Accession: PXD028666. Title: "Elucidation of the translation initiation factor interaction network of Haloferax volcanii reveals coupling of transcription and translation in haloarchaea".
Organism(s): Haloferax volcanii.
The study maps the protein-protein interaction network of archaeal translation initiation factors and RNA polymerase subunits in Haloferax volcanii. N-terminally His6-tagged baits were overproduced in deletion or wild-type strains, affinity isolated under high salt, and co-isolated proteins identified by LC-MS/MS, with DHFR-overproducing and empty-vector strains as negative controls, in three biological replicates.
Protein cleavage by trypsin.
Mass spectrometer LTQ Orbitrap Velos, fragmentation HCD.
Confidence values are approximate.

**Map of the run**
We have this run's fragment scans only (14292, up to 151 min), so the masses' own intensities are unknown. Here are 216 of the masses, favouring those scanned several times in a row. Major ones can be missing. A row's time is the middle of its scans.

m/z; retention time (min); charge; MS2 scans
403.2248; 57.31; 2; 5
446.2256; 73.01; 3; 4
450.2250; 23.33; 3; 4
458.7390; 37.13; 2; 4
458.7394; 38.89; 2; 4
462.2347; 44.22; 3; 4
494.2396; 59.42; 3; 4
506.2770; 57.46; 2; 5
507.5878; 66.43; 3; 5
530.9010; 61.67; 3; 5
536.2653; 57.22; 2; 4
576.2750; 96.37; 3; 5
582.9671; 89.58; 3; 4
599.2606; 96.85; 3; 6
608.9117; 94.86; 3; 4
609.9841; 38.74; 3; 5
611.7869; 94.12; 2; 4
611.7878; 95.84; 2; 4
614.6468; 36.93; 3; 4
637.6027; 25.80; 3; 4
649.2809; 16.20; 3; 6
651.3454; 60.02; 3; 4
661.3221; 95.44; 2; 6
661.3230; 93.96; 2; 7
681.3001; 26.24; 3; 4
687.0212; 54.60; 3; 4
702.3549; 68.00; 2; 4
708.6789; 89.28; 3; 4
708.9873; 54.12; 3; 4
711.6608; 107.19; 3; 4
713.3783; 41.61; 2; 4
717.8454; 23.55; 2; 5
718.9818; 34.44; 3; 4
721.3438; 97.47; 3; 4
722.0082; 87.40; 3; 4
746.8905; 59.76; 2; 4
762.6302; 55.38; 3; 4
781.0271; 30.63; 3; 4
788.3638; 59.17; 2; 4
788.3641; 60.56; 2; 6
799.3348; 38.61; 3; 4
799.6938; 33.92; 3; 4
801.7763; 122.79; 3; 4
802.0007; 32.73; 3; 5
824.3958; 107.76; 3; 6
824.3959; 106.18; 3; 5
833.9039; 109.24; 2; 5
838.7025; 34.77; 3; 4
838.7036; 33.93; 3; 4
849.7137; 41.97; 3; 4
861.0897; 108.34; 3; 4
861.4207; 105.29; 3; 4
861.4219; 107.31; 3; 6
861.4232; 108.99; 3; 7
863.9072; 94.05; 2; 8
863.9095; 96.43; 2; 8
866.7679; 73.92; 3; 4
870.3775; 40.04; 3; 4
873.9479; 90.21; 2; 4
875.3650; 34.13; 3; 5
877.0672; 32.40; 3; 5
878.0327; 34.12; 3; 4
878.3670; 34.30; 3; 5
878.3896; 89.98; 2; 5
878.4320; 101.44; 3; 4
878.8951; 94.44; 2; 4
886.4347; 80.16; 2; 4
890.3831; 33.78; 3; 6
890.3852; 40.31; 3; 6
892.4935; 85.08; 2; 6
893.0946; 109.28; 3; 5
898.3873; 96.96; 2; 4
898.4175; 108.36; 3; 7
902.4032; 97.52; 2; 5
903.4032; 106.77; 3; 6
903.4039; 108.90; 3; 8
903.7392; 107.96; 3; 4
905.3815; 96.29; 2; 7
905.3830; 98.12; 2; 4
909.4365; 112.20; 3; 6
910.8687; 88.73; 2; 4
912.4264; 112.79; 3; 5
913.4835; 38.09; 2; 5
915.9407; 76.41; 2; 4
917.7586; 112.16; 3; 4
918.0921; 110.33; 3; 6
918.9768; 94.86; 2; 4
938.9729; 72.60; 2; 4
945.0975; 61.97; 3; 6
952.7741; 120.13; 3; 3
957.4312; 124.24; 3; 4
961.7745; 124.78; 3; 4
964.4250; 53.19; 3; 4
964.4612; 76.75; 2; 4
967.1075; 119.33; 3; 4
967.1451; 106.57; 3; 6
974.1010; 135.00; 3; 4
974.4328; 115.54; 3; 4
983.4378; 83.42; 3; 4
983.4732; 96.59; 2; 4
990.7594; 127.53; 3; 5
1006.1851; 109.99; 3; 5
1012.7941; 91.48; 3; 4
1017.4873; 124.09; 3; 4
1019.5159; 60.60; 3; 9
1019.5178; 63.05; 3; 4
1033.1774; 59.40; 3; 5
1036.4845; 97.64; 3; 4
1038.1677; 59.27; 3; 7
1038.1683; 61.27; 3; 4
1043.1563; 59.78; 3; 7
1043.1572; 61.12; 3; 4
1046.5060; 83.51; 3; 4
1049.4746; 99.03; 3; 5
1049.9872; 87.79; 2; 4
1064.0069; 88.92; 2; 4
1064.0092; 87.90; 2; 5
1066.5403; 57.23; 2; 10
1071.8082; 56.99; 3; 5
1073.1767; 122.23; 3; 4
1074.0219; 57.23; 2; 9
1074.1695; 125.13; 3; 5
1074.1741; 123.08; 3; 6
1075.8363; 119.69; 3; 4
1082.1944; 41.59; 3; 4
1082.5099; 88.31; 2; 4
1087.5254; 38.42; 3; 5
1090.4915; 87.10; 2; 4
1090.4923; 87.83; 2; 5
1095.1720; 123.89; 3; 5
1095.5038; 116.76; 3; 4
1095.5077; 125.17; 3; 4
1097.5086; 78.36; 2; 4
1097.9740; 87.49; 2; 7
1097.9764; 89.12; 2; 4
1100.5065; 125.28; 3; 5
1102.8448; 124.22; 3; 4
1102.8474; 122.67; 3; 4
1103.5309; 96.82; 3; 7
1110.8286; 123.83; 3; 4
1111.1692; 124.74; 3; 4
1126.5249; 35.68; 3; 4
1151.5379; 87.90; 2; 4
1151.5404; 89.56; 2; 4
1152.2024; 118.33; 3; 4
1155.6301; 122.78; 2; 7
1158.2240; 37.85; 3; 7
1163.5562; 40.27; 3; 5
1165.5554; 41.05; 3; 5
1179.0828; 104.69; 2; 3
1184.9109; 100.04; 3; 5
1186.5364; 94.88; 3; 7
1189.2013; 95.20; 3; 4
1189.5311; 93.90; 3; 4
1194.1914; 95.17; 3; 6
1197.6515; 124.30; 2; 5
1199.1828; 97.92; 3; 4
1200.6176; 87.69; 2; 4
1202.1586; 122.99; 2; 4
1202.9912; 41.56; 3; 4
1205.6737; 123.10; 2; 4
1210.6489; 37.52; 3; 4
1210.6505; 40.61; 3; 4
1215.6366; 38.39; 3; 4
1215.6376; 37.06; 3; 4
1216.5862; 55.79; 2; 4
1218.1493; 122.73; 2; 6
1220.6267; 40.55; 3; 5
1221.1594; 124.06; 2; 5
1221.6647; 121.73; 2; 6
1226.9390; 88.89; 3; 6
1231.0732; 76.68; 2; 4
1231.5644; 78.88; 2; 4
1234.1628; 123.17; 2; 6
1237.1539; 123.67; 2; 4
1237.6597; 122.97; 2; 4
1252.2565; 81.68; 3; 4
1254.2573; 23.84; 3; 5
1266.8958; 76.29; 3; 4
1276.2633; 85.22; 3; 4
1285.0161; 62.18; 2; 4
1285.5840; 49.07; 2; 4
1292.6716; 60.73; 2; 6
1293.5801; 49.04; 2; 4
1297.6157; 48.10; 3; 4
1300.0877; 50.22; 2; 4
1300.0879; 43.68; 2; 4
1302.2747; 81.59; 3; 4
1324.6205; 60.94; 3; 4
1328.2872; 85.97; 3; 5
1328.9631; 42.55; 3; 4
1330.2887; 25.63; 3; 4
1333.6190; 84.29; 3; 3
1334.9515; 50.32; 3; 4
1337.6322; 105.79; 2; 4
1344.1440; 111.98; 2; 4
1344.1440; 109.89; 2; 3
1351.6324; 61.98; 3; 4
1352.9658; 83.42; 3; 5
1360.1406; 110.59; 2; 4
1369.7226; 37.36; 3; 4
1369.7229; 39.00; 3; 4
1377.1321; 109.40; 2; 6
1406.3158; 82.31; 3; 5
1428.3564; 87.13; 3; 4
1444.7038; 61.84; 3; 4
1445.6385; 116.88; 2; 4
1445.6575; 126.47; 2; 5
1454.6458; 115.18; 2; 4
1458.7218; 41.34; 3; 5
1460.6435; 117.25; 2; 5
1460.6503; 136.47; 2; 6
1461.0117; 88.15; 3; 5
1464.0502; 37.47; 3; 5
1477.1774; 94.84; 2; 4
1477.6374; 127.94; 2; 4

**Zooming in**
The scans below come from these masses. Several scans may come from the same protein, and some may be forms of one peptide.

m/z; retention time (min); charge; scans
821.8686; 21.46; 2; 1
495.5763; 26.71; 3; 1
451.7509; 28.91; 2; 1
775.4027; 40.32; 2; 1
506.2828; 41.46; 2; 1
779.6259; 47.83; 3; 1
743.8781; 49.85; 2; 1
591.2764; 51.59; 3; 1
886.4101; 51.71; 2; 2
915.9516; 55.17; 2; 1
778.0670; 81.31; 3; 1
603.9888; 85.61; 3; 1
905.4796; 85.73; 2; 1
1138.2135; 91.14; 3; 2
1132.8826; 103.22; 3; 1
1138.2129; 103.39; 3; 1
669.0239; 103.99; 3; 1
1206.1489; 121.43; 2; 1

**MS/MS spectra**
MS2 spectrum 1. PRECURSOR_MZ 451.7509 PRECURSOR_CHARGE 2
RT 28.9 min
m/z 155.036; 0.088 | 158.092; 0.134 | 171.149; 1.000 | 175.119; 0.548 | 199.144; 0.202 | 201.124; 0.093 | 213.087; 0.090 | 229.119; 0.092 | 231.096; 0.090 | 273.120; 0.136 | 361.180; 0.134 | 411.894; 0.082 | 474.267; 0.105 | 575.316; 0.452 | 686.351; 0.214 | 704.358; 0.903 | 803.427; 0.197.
Suggested sequence: VVETLADR
How sure: secure
Protein: NAD(P)H-dependent oxidoreductase subunit E (JK351_03005, A0A8T5CJ66)
Peak identities: 158.092 = y1-NH3, 171.149 = a2, 175.119 = y1, 199.144 = b2, 201.124 = int. VE-CO, 213.087 = int. ET-H2O, 229.119 = int. VE, 231.096 = int. ET, 273.120 = y2-NH3, 361.180 = y3, 474.267 = y4, 575.316 = y5, 686.351 = y6-H2O, 704.358 = y6, 803.427 = y7

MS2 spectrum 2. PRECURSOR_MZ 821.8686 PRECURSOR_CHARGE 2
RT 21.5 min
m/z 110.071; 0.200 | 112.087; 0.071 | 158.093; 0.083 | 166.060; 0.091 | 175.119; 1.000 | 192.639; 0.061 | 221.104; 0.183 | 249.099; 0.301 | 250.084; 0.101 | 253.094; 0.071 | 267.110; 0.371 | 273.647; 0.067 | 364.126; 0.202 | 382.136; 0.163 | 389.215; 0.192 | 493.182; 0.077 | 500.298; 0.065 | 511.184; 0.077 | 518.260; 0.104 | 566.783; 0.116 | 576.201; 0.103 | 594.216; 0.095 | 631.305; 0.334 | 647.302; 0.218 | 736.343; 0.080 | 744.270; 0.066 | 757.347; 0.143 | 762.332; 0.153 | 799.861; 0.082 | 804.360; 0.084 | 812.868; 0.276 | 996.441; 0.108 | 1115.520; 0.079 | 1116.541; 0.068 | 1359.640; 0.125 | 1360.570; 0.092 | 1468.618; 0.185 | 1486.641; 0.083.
Suggested sequence: EHDETLRDEEVDR
How sure: secure
Protein: Deoxyhypusine synthase (JK351_15705, A0A8T5CR17)
Peak identities: 110.071 = imm H, 112.087 = imm R-NH3, 158.093 = y1-NH3, 175.119 = y1, 249.099 = b2-H2O, 253.094 = int. HD, 267.110 = b2, 364.126 = b3-H2O, 382.136 = b3, 389.215 = y3, 511.184 = b4, 518.260 = y4, 566.783 = y9++, 594.216 = b5-H2O, 631.305 = y10++, 647.302 = y5, 757.347 = y12++, 762.332 = y6, 812.868 = p-H2O++, 996.441 = b8, 1115.520 = y9-NH3, 1468.618 = b12

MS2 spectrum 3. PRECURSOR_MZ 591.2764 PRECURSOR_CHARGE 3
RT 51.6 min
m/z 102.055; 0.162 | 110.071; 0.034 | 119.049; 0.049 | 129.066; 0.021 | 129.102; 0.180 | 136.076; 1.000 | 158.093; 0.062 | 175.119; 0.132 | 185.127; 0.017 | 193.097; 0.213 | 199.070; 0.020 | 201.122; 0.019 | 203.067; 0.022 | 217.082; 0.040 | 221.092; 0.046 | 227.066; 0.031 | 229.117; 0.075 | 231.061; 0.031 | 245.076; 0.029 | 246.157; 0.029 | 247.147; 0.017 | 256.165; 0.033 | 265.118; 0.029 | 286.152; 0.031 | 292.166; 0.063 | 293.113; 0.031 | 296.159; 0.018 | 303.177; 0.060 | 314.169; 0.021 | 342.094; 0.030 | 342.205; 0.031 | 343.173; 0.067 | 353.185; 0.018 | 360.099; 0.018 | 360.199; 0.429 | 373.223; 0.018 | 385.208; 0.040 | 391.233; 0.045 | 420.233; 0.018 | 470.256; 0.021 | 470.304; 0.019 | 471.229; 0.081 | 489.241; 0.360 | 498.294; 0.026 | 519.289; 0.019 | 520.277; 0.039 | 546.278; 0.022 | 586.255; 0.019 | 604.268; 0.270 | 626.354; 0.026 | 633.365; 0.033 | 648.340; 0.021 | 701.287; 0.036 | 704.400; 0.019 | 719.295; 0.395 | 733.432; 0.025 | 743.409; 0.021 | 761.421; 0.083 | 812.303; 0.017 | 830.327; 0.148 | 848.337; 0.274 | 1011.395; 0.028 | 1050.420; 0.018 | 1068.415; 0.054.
Suggested sequence: YKVELAGYEDDEGGAR
How sure: secure
Protein: NAD(P)H-dependent oxidoreductase subunit E (JK351_03005, A0A8T5CJ66)
Peak identities: 102.055 = imm E, 129.066 = int. AG, 136.076 = imm Y, 158.093 = y1-NH3, 175.119 = y1, 185.127 = int. LA, 193.097 = int. GY-CO, 201.122 = int. VE-CO, 203.067 = int. DD-CO, 217.082 = int. ED-CO, 221.092 = int. GY, 227.066 = int. ED-H2O, 229.117 = int. VE, 231.061 = int. DD, 245.076 = int. ED, 246.157 = y2, 265.118 = int. YE-CO, 286.152 = y3-NH3, 292.166 = b2, 293.113 = int. YE, 296.159 = int. ELA-H2O, 303.177 = y3, 314.169 = int. ELA, 342.205 = int. VEL, 343.173 = y4-NH3, 360.199 = y4, 373.223 = b3-H2O, 391.233 = b3, 471.229 = y5-H2O, 489.241 = y5, 520.277 = b4, 586.255 = y6-H2O, 604.268 = y6, 633.365 = b5, 701.287 = y7-H2O, 704.400 = b6, 719.295 = y7, 743.409 = b7-H2O, 761.421 = b7, 830.327 = y8-H2O, 848.337 = y8, 1011.395 = y9, 1050.420 = y10-H2O, 1068.415 = y10

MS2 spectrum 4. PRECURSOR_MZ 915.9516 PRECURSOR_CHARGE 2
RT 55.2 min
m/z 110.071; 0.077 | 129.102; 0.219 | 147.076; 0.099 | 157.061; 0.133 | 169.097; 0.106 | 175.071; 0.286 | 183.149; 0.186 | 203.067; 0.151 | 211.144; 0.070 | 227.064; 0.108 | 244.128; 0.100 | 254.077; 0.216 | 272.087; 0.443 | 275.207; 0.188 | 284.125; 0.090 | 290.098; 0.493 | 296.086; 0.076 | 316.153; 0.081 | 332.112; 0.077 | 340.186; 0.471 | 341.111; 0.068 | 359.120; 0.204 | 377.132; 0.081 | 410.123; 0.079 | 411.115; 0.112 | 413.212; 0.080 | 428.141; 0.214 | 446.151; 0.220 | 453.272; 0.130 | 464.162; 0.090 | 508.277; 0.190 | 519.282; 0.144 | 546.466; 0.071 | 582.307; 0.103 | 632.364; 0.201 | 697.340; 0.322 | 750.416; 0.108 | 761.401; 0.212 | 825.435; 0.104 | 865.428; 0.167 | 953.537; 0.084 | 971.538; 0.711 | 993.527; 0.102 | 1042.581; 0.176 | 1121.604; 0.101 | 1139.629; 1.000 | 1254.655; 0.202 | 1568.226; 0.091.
Suggested sequence: SSDSSIDPAPIELEDKK
How sure: secure
Protein: Glycine zipper family protein (JK351_18780, A0A8T5C5V1)
Peak identities: 129.102 = y1-H2O, 147.076 = a2, 157.061 = b2-H2O, 169.097 = int. PA, 175.071 = b2, 183.149 = int. PI-CO, 203.067 = int. SD, 211.144 = int. PI, 244.128 = int. DK, 272.087 = b3-H2O, 275.207 = y2, 284.125 = int. DPA, 290.098 = b3, 316.153 = int. SID, 340.186 = int. PIE, 359.120 = b4-H2O, 377.132 = b4, 446.151 = b5-H2O, 453.272 = int. PIEL, 464.162 = b5, 508.277 = int. PAPIE, 519.282 = y4, 632.364 = y5, 697.340 = int. PIELED, 761.401 = y6, 953.537 = y8-H2O, 971.538 = y8, 1042.581 = y9, 1139.629 = y10, 1254.655 = y11

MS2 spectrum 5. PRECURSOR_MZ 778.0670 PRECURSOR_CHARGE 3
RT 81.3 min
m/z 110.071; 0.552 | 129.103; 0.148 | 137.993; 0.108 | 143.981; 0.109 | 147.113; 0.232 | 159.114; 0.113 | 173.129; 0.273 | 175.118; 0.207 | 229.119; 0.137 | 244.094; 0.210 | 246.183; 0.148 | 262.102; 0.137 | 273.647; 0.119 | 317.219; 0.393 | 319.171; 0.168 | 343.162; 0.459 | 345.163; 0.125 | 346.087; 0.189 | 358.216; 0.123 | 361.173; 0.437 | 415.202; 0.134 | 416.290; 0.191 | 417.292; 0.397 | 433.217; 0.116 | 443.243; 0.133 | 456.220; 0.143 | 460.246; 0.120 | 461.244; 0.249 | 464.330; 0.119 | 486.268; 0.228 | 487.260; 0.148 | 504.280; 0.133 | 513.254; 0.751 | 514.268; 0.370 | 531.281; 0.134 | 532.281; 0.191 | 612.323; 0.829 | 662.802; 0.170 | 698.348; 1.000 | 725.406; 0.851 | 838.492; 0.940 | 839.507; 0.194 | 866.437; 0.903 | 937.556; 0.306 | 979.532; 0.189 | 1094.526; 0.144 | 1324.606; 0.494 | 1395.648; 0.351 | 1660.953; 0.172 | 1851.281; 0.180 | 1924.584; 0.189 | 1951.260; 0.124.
Suggested sequence: SLERPDPALDDDAVLLVGHGSR
How sure: secure
Protein: NAD(P)H-dependent oxidoreductase subunit E (JK351_03005, A0A8T5CJ66)
Peak identities: 110.071 = imm H, 173.129 = a2, 175.118 = y1, 229.119 = int. LD, 319.171 = y3, 346.087 = int. DDD, 486.268 = b4, 513.254 = y5, 612.323 = y6, 662.802 = b12++, 698.348 = b6, 725.406 = y7, 838.492 = y8, 866.437 = b8, 937.556 = y9, 979.532 = b9, 1324.606 = b12, 1395.648 = b13

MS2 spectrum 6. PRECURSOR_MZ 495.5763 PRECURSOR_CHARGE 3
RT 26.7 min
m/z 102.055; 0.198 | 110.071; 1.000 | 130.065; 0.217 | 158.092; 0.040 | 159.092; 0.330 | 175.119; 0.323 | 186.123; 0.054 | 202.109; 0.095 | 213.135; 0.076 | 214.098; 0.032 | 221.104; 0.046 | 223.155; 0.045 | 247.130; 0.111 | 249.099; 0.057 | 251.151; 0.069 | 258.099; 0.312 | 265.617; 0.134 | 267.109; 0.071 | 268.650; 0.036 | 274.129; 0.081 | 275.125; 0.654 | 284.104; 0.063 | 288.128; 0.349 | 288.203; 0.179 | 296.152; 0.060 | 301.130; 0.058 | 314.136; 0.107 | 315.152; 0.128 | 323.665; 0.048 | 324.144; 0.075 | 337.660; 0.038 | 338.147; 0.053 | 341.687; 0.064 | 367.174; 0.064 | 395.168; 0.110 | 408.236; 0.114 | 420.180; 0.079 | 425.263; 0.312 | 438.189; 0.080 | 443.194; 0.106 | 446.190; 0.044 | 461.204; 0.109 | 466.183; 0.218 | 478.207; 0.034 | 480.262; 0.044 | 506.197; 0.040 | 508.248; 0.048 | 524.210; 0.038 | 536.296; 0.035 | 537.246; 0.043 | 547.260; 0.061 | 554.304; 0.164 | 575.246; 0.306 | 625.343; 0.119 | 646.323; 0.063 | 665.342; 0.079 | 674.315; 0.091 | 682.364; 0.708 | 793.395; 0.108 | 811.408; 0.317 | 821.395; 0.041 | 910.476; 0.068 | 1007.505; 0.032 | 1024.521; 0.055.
Suggested sequence: HHWNVEGAEHLR
How sure: secure
Protein: DNA starvation/stationary phase protection protein (FQA18_13125, A0A6C0UPM3)
Peak identities: 102.055 = imm E, 110.071 = imm H, 158.092 = y1-NH3, 159.092 = imm W, 175.119 = y1, 213.135 = y3++, 223.155 = int. HL-CO, 247.130 = a2, 249.099 = int. EH-H2O, 251.151 = int. HL, 267.109 = int. EH, 268.650 = y4-H2O++, 275.125 = b2, 288.128 = b4++, 288.203 = y2, 296.152 = int. HW-CO, 301.130 = int. WN, 324.144 = int. HW, 337.660 = b5++, 338.147 = int. AEH, 341.687 = y6++, 395.168 = int. GAEH, 408.236 = y3-NH3, 425.263 = y3, 438.189 = int. HWN, 443.194 = b3-H2O, 461.204 = b3, 536.296 = y4-H2O, 554.304 = y4, 575.246 = b4, 625.343 = y5, 646.323 = a5, 665.342 = y6-NH3, 674.315 = b5, 682.364 = y6, 793.395 = y7-H2O, 811.408 = y7, 910.476 = y8, 1024.521 = y9

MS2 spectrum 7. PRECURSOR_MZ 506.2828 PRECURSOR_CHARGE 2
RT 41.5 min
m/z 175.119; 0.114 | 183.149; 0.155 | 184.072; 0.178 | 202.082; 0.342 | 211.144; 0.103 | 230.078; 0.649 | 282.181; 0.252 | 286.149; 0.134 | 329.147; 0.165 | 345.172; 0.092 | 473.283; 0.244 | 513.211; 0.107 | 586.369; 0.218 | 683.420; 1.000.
Suggested sequence: NDVPLAVQR
How sure: secure
Protein: NAD(P)H-dependent oxidoreductase subunit E (JK351_03005, A0A8T5CJ66)
Peak identities: 175.119 = y1, 183.149 = int. PL-CO, 202.082 = a2, 211.144 = int. PL, 230.078 = b2, 282.181 = int. PLA, 286.149 = y2-NH3, 329.147 = b3, 473.283 = y4, 586.369 = y5, 683.420 = y6

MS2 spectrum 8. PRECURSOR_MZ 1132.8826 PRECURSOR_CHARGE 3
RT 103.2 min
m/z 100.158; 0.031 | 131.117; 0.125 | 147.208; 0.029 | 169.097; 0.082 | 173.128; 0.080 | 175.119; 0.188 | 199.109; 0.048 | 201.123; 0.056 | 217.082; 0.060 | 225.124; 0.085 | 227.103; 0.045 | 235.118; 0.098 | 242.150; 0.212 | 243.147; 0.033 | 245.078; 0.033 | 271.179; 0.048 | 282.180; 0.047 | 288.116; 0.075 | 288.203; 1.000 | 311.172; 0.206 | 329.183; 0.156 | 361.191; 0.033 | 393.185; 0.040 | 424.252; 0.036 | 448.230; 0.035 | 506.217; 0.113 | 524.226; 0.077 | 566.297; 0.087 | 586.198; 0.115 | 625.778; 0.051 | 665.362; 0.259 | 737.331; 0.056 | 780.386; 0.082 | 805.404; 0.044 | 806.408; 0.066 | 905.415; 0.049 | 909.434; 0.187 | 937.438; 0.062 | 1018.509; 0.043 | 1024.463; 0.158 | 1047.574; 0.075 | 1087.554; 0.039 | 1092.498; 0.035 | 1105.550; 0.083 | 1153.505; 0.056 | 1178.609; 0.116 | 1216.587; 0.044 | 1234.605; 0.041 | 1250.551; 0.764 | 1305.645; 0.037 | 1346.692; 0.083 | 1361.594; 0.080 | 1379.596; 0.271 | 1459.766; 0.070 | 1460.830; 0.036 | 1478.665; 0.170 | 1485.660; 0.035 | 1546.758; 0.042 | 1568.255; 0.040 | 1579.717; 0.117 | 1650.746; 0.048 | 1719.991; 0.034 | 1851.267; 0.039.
Suggested sequence: LQSIGGVPHASMPALSEAATVEPEDEDVYDIR
How sure: secure
Protein: DNA starvation/stationary phase protection protein (FQA18_13125, A0A6C0UPM3)
Peak identities: 169.097 = int. PA, 173.128 = int. SI-CO, 175.119 = y1, 199.109 = int. EP-CO, 201.123 = int. SI, 217.082 = int. SE, 225.124 = b2-NH3, 227.103 = int. EP, 235.118 = int. PH, 242.150 = b2, 245.078 = int. ED, 271.179 = y2-NH3, 282.180 = int. PAL, 288.203 = y2, 311.172 = b3-H2O, 329.183 = b3, 393.185 = int. PHAS, 424.252 = b4-H2O, 524.226 = int. PHASM, 566.297 = y4, 586.198 = int. PEDED, 625.778 = y10++, 665.362 = y5, 780.386 = y6, 909.434 = y7, 1024.463 = y8, 1047.574 = b11, 1153.505 = y9, 1178.609 = b12, 1250.551 = y10, 1346.692 = b14, 1361.594 = y11-H2O, 1379.596 = y11, 1459.766 = b15, 1478.665 = y12, 1579.717 = y13, 1650.746 = y14

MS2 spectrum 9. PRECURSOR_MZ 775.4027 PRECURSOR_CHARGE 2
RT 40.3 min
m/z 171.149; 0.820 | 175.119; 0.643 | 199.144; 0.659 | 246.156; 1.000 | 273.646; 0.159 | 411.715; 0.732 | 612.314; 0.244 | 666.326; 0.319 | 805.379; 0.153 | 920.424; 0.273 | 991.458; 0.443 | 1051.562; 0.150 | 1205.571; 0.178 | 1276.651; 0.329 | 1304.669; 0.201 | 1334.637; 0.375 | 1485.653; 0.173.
Suggested sequence: VVETLADRYQEAR
How sure: probable
Protein: NAD(P)H-dependent oxidoreductase subunit E (JK351_03005, A0A8T5CJ66)
Peak identities: 171.149 = a2, 175.119 = y1, 199.144 = b2, 246.156 = y2, 411.715 = y6++, 666.326 = y5, 920.424 = y7-NH3, 991.458 = y8-NH3, 1334.637 = y11-NH3

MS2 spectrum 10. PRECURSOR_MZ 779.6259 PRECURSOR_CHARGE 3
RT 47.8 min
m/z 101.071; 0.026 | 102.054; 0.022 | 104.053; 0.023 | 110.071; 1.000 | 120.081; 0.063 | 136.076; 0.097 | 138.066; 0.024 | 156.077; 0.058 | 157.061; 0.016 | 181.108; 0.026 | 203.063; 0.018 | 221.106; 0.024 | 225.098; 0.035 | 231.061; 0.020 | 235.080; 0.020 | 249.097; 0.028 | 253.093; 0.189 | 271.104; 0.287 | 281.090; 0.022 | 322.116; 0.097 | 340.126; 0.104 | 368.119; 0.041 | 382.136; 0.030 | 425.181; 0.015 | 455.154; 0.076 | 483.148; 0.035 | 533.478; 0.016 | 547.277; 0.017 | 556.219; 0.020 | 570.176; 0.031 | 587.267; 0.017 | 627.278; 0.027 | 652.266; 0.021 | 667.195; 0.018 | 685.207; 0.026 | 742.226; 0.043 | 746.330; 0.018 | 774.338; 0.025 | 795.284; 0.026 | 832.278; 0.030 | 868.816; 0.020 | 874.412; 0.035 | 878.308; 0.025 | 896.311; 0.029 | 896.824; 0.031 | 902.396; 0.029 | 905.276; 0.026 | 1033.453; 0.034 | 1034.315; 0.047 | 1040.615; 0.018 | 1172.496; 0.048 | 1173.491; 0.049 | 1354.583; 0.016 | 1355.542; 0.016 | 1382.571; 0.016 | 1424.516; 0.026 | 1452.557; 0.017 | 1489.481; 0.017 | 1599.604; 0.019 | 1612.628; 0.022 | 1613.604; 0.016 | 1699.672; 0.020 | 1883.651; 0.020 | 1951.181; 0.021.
Suggested sequence: SDHDDDGYEMPDREEFQHD
How sure: secure
Protein: Deoxyhypusine synthase (JK351_15705, A0A8T5CR17)
Peak identities: 101.071 = imm Q, 102.054 = imm E, 104.053 = imm M, 110.071 = imm H, 120.081 = imm F, 136.076 = imm Y, 203.063 = b2, 231.061 = int. DD, 253.093 = y2-H2O, 271.104 = y2, 322.116 = b3-H2O, 340.126 = b3, 368.119 = int. DHD, 382.136 = y3-NH3, 455.154 = b4, 483.148 = int. DHDD, 570.176 = b5, 652.266 = y10++, 667.195 = b6-H2O, 685.207 = b6, 742.226 = b7, 774.338 = int. PDREEF, 896.311 = b15++, 905.276 = b8, 1034.315 = b9, 1172.496 = y9, 1173.491 = y9 M+1

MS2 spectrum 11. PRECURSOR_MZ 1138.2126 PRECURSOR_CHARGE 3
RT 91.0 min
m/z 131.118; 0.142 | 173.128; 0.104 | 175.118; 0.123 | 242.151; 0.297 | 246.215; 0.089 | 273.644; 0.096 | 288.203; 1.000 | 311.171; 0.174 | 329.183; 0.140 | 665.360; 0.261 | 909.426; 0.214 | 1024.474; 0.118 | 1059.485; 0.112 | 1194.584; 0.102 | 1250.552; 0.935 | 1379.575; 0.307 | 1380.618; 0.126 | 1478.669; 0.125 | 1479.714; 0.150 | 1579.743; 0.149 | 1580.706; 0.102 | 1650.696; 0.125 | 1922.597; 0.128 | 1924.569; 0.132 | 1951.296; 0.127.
Compared with scan 8, this peptide measures about 15.99 Da heavier. Shared peaks include scan 8's y2, y5, y7, y8, y10, y11, y12 and y13. Moved by the same mass: that scan's b12 to 1194.584.
Suggested sequence: LQSIGGVPHASM[Oxidation]PALSEAATVEPEDEDVYDIR
How sure: probable
Protein: DNA starvation/stationary phase protection protein (FQA18_13125, A0A6C0UPM3)
Peak identities: 175.118 = y1, 242.151 = b2, 288.203 = y2, 311.171 = b3-H2O, 329.183 = b3, 665.360 = y5, 909.426 = y7, 1024.474 = y8, 1194.584 = b12, 1250.552 = y10, 1379.575 = y11, 1478.669 = y12, 1579.743 = y13

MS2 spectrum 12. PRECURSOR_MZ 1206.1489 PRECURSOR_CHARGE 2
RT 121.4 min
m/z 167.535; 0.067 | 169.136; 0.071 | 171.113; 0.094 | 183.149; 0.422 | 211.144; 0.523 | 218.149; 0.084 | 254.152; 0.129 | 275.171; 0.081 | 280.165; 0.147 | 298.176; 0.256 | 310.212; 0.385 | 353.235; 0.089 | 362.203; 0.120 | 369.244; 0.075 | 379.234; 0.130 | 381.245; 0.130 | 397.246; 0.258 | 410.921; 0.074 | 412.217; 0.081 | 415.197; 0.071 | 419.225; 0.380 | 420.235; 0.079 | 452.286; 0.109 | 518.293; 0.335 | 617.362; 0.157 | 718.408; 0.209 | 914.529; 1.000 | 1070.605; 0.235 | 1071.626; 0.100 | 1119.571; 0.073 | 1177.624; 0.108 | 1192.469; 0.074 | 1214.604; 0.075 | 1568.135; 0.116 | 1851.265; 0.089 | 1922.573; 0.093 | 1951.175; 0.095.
Suggested sequence: unassigned

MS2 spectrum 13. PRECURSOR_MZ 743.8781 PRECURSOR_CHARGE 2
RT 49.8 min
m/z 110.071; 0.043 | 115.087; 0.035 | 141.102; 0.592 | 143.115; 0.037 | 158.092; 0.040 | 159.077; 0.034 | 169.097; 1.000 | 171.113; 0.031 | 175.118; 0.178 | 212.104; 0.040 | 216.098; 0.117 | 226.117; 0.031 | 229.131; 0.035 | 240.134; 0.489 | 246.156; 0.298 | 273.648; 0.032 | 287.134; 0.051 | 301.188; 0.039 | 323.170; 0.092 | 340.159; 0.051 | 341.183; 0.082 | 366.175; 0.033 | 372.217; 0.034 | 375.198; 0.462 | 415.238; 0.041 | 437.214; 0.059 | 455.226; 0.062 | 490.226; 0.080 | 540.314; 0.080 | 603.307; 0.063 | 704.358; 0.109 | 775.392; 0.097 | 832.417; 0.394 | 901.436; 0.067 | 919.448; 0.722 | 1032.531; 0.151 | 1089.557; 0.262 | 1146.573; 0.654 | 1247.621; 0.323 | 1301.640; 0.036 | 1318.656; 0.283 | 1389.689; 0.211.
Suggested sequence: PAATGGLSGATLDEAR
How sure: secure
Protein: Deoxyhypusine synthase (JK351_15705, A0A8T5CR17)
Peak identities: 141.102 = a2, 158.092 = y1-NH3, 159.077 = int. TG, 169.097 = b2, 171.113 = int. GL, 175.118 = y1, 216.098 = int. TGG, 229.131 = y2-NH3, 240.134 = b3, 246.156 = y2, 287.134 = int. ATGG, 323.170 = b4-H2O, 341.183 = b4, 375.198 = y3, 437.214 = b6-H2O, 455.226 = b6, 490.226 = y4, 603.307 = y5, 704.358 = y6, 775.392 = y7, 832.417 = y8, 901.436 = y9-H2O, 919.448 = y9, 1032.531 = y10, 1089.557 = y11, 1146.573 = y12, 1247.621 = y13, 1301.640 = y14-NH3, 1318.656 = y14, 1389.689 = y15

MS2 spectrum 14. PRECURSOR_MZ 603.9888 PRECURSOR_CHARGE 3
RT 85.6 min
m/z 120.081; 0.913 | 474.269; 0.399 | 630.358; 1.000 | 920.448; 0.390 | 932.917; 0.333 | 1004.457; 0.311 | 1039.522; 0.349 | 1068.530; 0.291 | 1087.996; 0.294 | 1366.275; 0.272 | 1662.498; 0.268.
Suggested sequence: EFTRVESAFIGVTTPR
How sure: uncertain
Protein: NAD(P)H-dependent oxidoreductase subunit E (JK351_03005, A0A8T5CJ66), if the peptide is right
Peak identities: 120.081 = imm F, 474.269 = y4, 630.358 = y6, 920.448 = b8

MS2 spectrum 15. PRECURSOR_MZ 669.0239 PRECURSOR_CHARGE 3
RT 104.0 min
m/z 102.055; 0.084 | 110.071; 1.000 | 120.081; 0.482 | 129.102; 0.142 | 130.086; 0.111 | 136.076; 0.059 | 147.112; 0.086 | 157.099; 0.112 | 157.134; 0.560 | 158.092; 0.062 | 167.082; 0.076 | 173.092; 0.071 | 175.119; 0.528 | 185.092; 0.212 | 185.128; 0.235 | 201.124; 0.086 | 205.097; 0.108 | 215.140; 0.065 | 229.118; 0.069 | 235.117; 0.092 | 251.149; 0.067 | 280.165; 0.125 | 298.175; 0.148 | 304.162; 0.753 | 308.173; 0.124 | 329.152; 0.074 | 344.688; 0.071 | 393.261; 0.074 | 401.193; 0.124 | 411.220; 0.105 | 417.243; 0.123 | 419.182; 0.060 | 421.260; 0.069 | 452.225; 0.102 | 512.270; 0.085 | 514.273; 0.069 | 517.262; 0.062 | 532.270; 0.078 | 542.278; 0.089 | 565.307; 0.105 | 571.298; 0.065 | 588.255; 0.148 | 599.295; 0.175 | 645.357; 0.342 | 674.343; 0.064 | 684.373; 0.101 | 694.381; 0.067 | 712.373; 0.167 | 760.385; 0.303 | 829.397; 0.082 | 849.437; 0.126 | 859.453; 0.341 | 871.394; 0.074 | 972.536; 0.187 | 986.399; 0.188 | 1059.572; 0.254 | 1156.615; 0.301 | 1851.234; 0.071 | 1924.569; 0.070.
Suggested sequence: FGSHLGIHPSLVDLLDER
How sure: secure
Protein: NAD(P)H-dependent oxidoreductase subunit E (JK351_03005, A0A8T5CJ66)
Peak identities: 102.055 = imm E, 110.071 = imm H, 120.081 = imm F, 157.099 = int. PS-CO, 158.092 = y1-NH3, 167.082 = int. PS-H2O, 175.119 = y1, 185.092 = int. PS, 201.124 = int. SL, 205.097 = b2, 229.118 = int. DL, 235.117 = int. HP, 251.149 = int. HL, 280.165 = int. PSL-H2O, 298.175 = int. PSL, 304.162 = y2, 308.173 = int. HLG, 419.182 = y3, 512.270 = int. PSLVD, 517.262 = b10++, 532.270 = y4, 542.278 = b5, 571.298 = a6, 599.295 = b6, 645.357 = y5, 712.373 = b7, 760.385 = y6, 849.437 = b8, 859.453 = y7, 972.536 = y8, 1059.572 = y9, 1156.615 = y10

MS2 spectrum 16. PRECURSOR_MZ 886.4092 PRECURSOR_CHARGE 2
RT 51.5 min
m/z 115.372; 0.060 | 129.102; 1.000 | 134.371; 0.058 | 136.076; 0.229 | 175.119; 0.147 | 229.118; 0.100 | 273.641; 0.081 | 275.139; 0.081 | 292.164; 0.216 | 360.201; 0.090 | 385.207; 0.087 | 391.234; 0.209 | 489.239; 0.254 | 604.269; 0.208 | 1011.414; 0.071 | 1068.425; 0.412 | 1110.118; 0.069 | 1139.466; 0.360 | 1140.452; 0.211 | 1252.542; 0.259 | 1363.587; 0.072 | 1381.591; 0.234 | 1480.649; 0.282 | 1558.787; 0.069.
Same neutral mass as scan 3, in a different charge state and at about the same time. Recurring here: scan 3's b2, b3, y1, y4, y5, y6, y9 and y10.
Suggested sequence: YKVELAGYEDDEGGAR
How sure: secure
Protein: NAD(P)H-dependent oxidoreductase subunit E (JK351_03005, A0A8T5CJ66)
Peak identities: 136.076 = imm Y, 175.119 = y1, 229.118 = int. VE, 275.139 = b2-NH3, 292.164 = b2, 360.201 = y4, 391.234 = b3, 489.239 = y5, 604.269 = y6, 1011.414 = y9, 1068.425 = y10, 1139.466 = y11, 1252.542 = y12, 1363.587 = y13-H2O, 1381.591 = y13, 1480.649 = y14

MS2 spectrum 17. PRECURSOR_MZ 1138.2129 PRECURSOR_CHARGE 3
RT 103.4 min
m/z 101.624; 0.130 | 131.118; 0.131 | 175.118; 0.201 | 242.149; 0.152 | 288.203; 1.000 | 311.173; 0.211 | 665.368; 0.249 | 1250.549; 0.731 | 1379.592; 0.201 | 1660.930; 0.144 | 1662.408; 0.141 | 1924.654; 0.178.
The same precursor as scan 11, but 12 min later. The peaks in common include that scan's b2, y1, y2, y5, y10 and y11.
Suggested sequence: LQSIGGVPHASM[Oxidation]PALSEAATVEPEDEDVYDIR
How sure: uncertain
Protein: DNA starvation/stationary phase protection protein (FQA18_13125, A0A6C0UPM3), if the peptide is right
Peak identities: 175.118 = y1, 242.149 = b2, 288.203 = y2, 311.173 = b3-H2O, 665.368 = y5, 1250.549 = y10, 1379.592 = y11

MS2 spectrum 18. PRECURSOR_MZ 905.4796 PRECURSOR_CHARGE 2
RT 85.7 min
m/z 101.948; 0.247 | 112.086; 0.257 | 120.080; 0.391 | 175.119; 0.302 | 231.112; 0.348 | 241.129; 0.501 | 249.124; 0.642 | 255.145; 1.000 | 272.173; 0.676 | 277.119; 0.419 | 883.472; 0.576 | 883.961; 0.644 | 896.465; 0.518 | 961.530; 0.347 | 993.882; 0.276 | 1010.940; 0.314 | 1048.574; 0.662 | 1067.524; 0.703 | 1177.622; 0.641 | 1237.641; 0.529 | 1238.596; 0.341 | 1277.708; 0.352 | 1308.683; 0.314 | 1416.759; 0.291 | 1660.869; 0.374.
Suggested sequence: EFTRVESAFIGVTTPR
How sure: secure
Protein: NAD(P)H-dependent oxidoreductase subunit E (JK351_03005, A0A8T5CJ66)
Peak identities: 112.086 = imm R-NH3, 120.080 = imm F, 175.119 = y1, 249.124 = a2, 255.145 = y2-NH3, 272.173 = y2, 277.119 = b2, 896.465 = p-H2O++, 961.530 = y9, 1048.574 = y10, 1067.524 = b9, 1177.622 = y11, 1237.641 = b11

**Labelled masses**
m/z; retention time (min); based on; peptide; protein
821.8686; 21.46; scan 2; EHDETLRDEEVDR; Deoxyhypusine synthase (A0A8T5CR17)
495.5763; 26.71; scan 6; HHWNVEGAEHLR; DNA starvation/stationary phase protection protein (A0A6C0UPM3)
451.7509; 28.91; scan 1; VVETLADR; NAD(P)H-dependent oxidoreductase subunit E (A0A8T5CJ66)
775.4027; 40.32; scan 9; VVETLADRYQEAR; NAD(P)H-dependent oxidoreductase subunit E (A0A8T5CJ66)
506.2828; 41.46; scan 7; NDVPLAVQR; NAD(P)H-dependent oxidoreductase subunit E (A0A8T5CJ66)
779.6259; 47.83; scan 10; SDHDDDGYEMPDREEFQHD; Deoxyhypusine synthase (A0A8T5CR17)
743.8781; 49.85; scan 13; PAATGGLSGATLDEAR; Deoxyhypusine synthase (A0A8T5CR17)
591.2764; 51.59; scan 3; YKVELAGYEDDEGGAR; NAD(P)H-dependent oxidoreductase subunit E (A0A8T5CJ66)
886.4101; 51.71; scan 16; YKVELAGYEDDEGGAR; NAD(P)H-dependent oxidoreductase subunit E (A0A8T5CJ66)
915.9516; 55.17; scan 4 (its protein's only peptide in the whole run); SSDSSIDPAPIELEDKK; Glycine zipper family protein (A0A8T5C5V1) (rests on one peptide)
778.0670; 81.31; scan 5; SLERPDPALDDDAVLLVGHGSR; NAD(P)H-dependent oxidoreductase subunit E (A0A8T5CJ66)
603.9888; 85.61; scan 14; EFTRVESAFIGVTTPR (uncertain); NAD(P)H-dependent oxidoreductase subunit E (A0A8T5CJ66), if the peptide is right
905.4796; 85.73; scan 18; EFTRVESAFIGVTTPR; NAD(P)H-dependent oxidoreductase subunit E (A0A8T5CJ66)
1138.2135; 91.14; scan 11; LQSIGGVPHASM[Oxidation]PALSEAATVEPEDEDVYDIR; DNA starvation/stationary phase protection protein (A0A6C0UPM3)
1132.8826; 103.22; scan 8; LQSIGGVPHASMPALSEAATVEPEDEDVYDIR; DNA starvation/stationary phase protection protein (A0A6C0UPM3)
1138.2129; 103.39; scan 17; LQSIGGVPHASM[Oxidation]PALSEAATVEPEDEDVYDIR (uncertain); DNA starvation/stationary phase protection protein (A0A6C0UPM3), if the peptide is right
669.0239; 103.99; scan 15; FGSHLGIHPSLVDLLDER; NAD(P)H-dependent oxidoreductase subunit E (A0A8T5CJ66)
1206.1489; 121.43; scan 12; unlabelled; -

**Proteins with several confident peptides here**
- Scans 1, 3, 5, 7, 9, 15, 16 and 18: 7 peptides of NAD(P)H-dependent oxidoreductase subunit E (JK351_03005, A0A8T5CJ66). These scans cover residues 2-23, 87-95, 107-124, 171-186, 246-258 and 271-286 of its 406 residues. Scan 14 may belong here too.
- Scans 2, 10 and 13: 3 peptides of Deoxyhypusine synthase (JK351_15705, A0A8T5CR17). These scans cover residues 2-20, 148-160 and 310-325 of its 359 residues.
- Scans 6, 8 and 11: 2 peptides of DNA starvation/stationary phase protection protein (FQA18_13125, A0A6C0UPM3). These scans cover residues 50-61 and 84-115 of its 176 residues. Scan 17 may belong here too.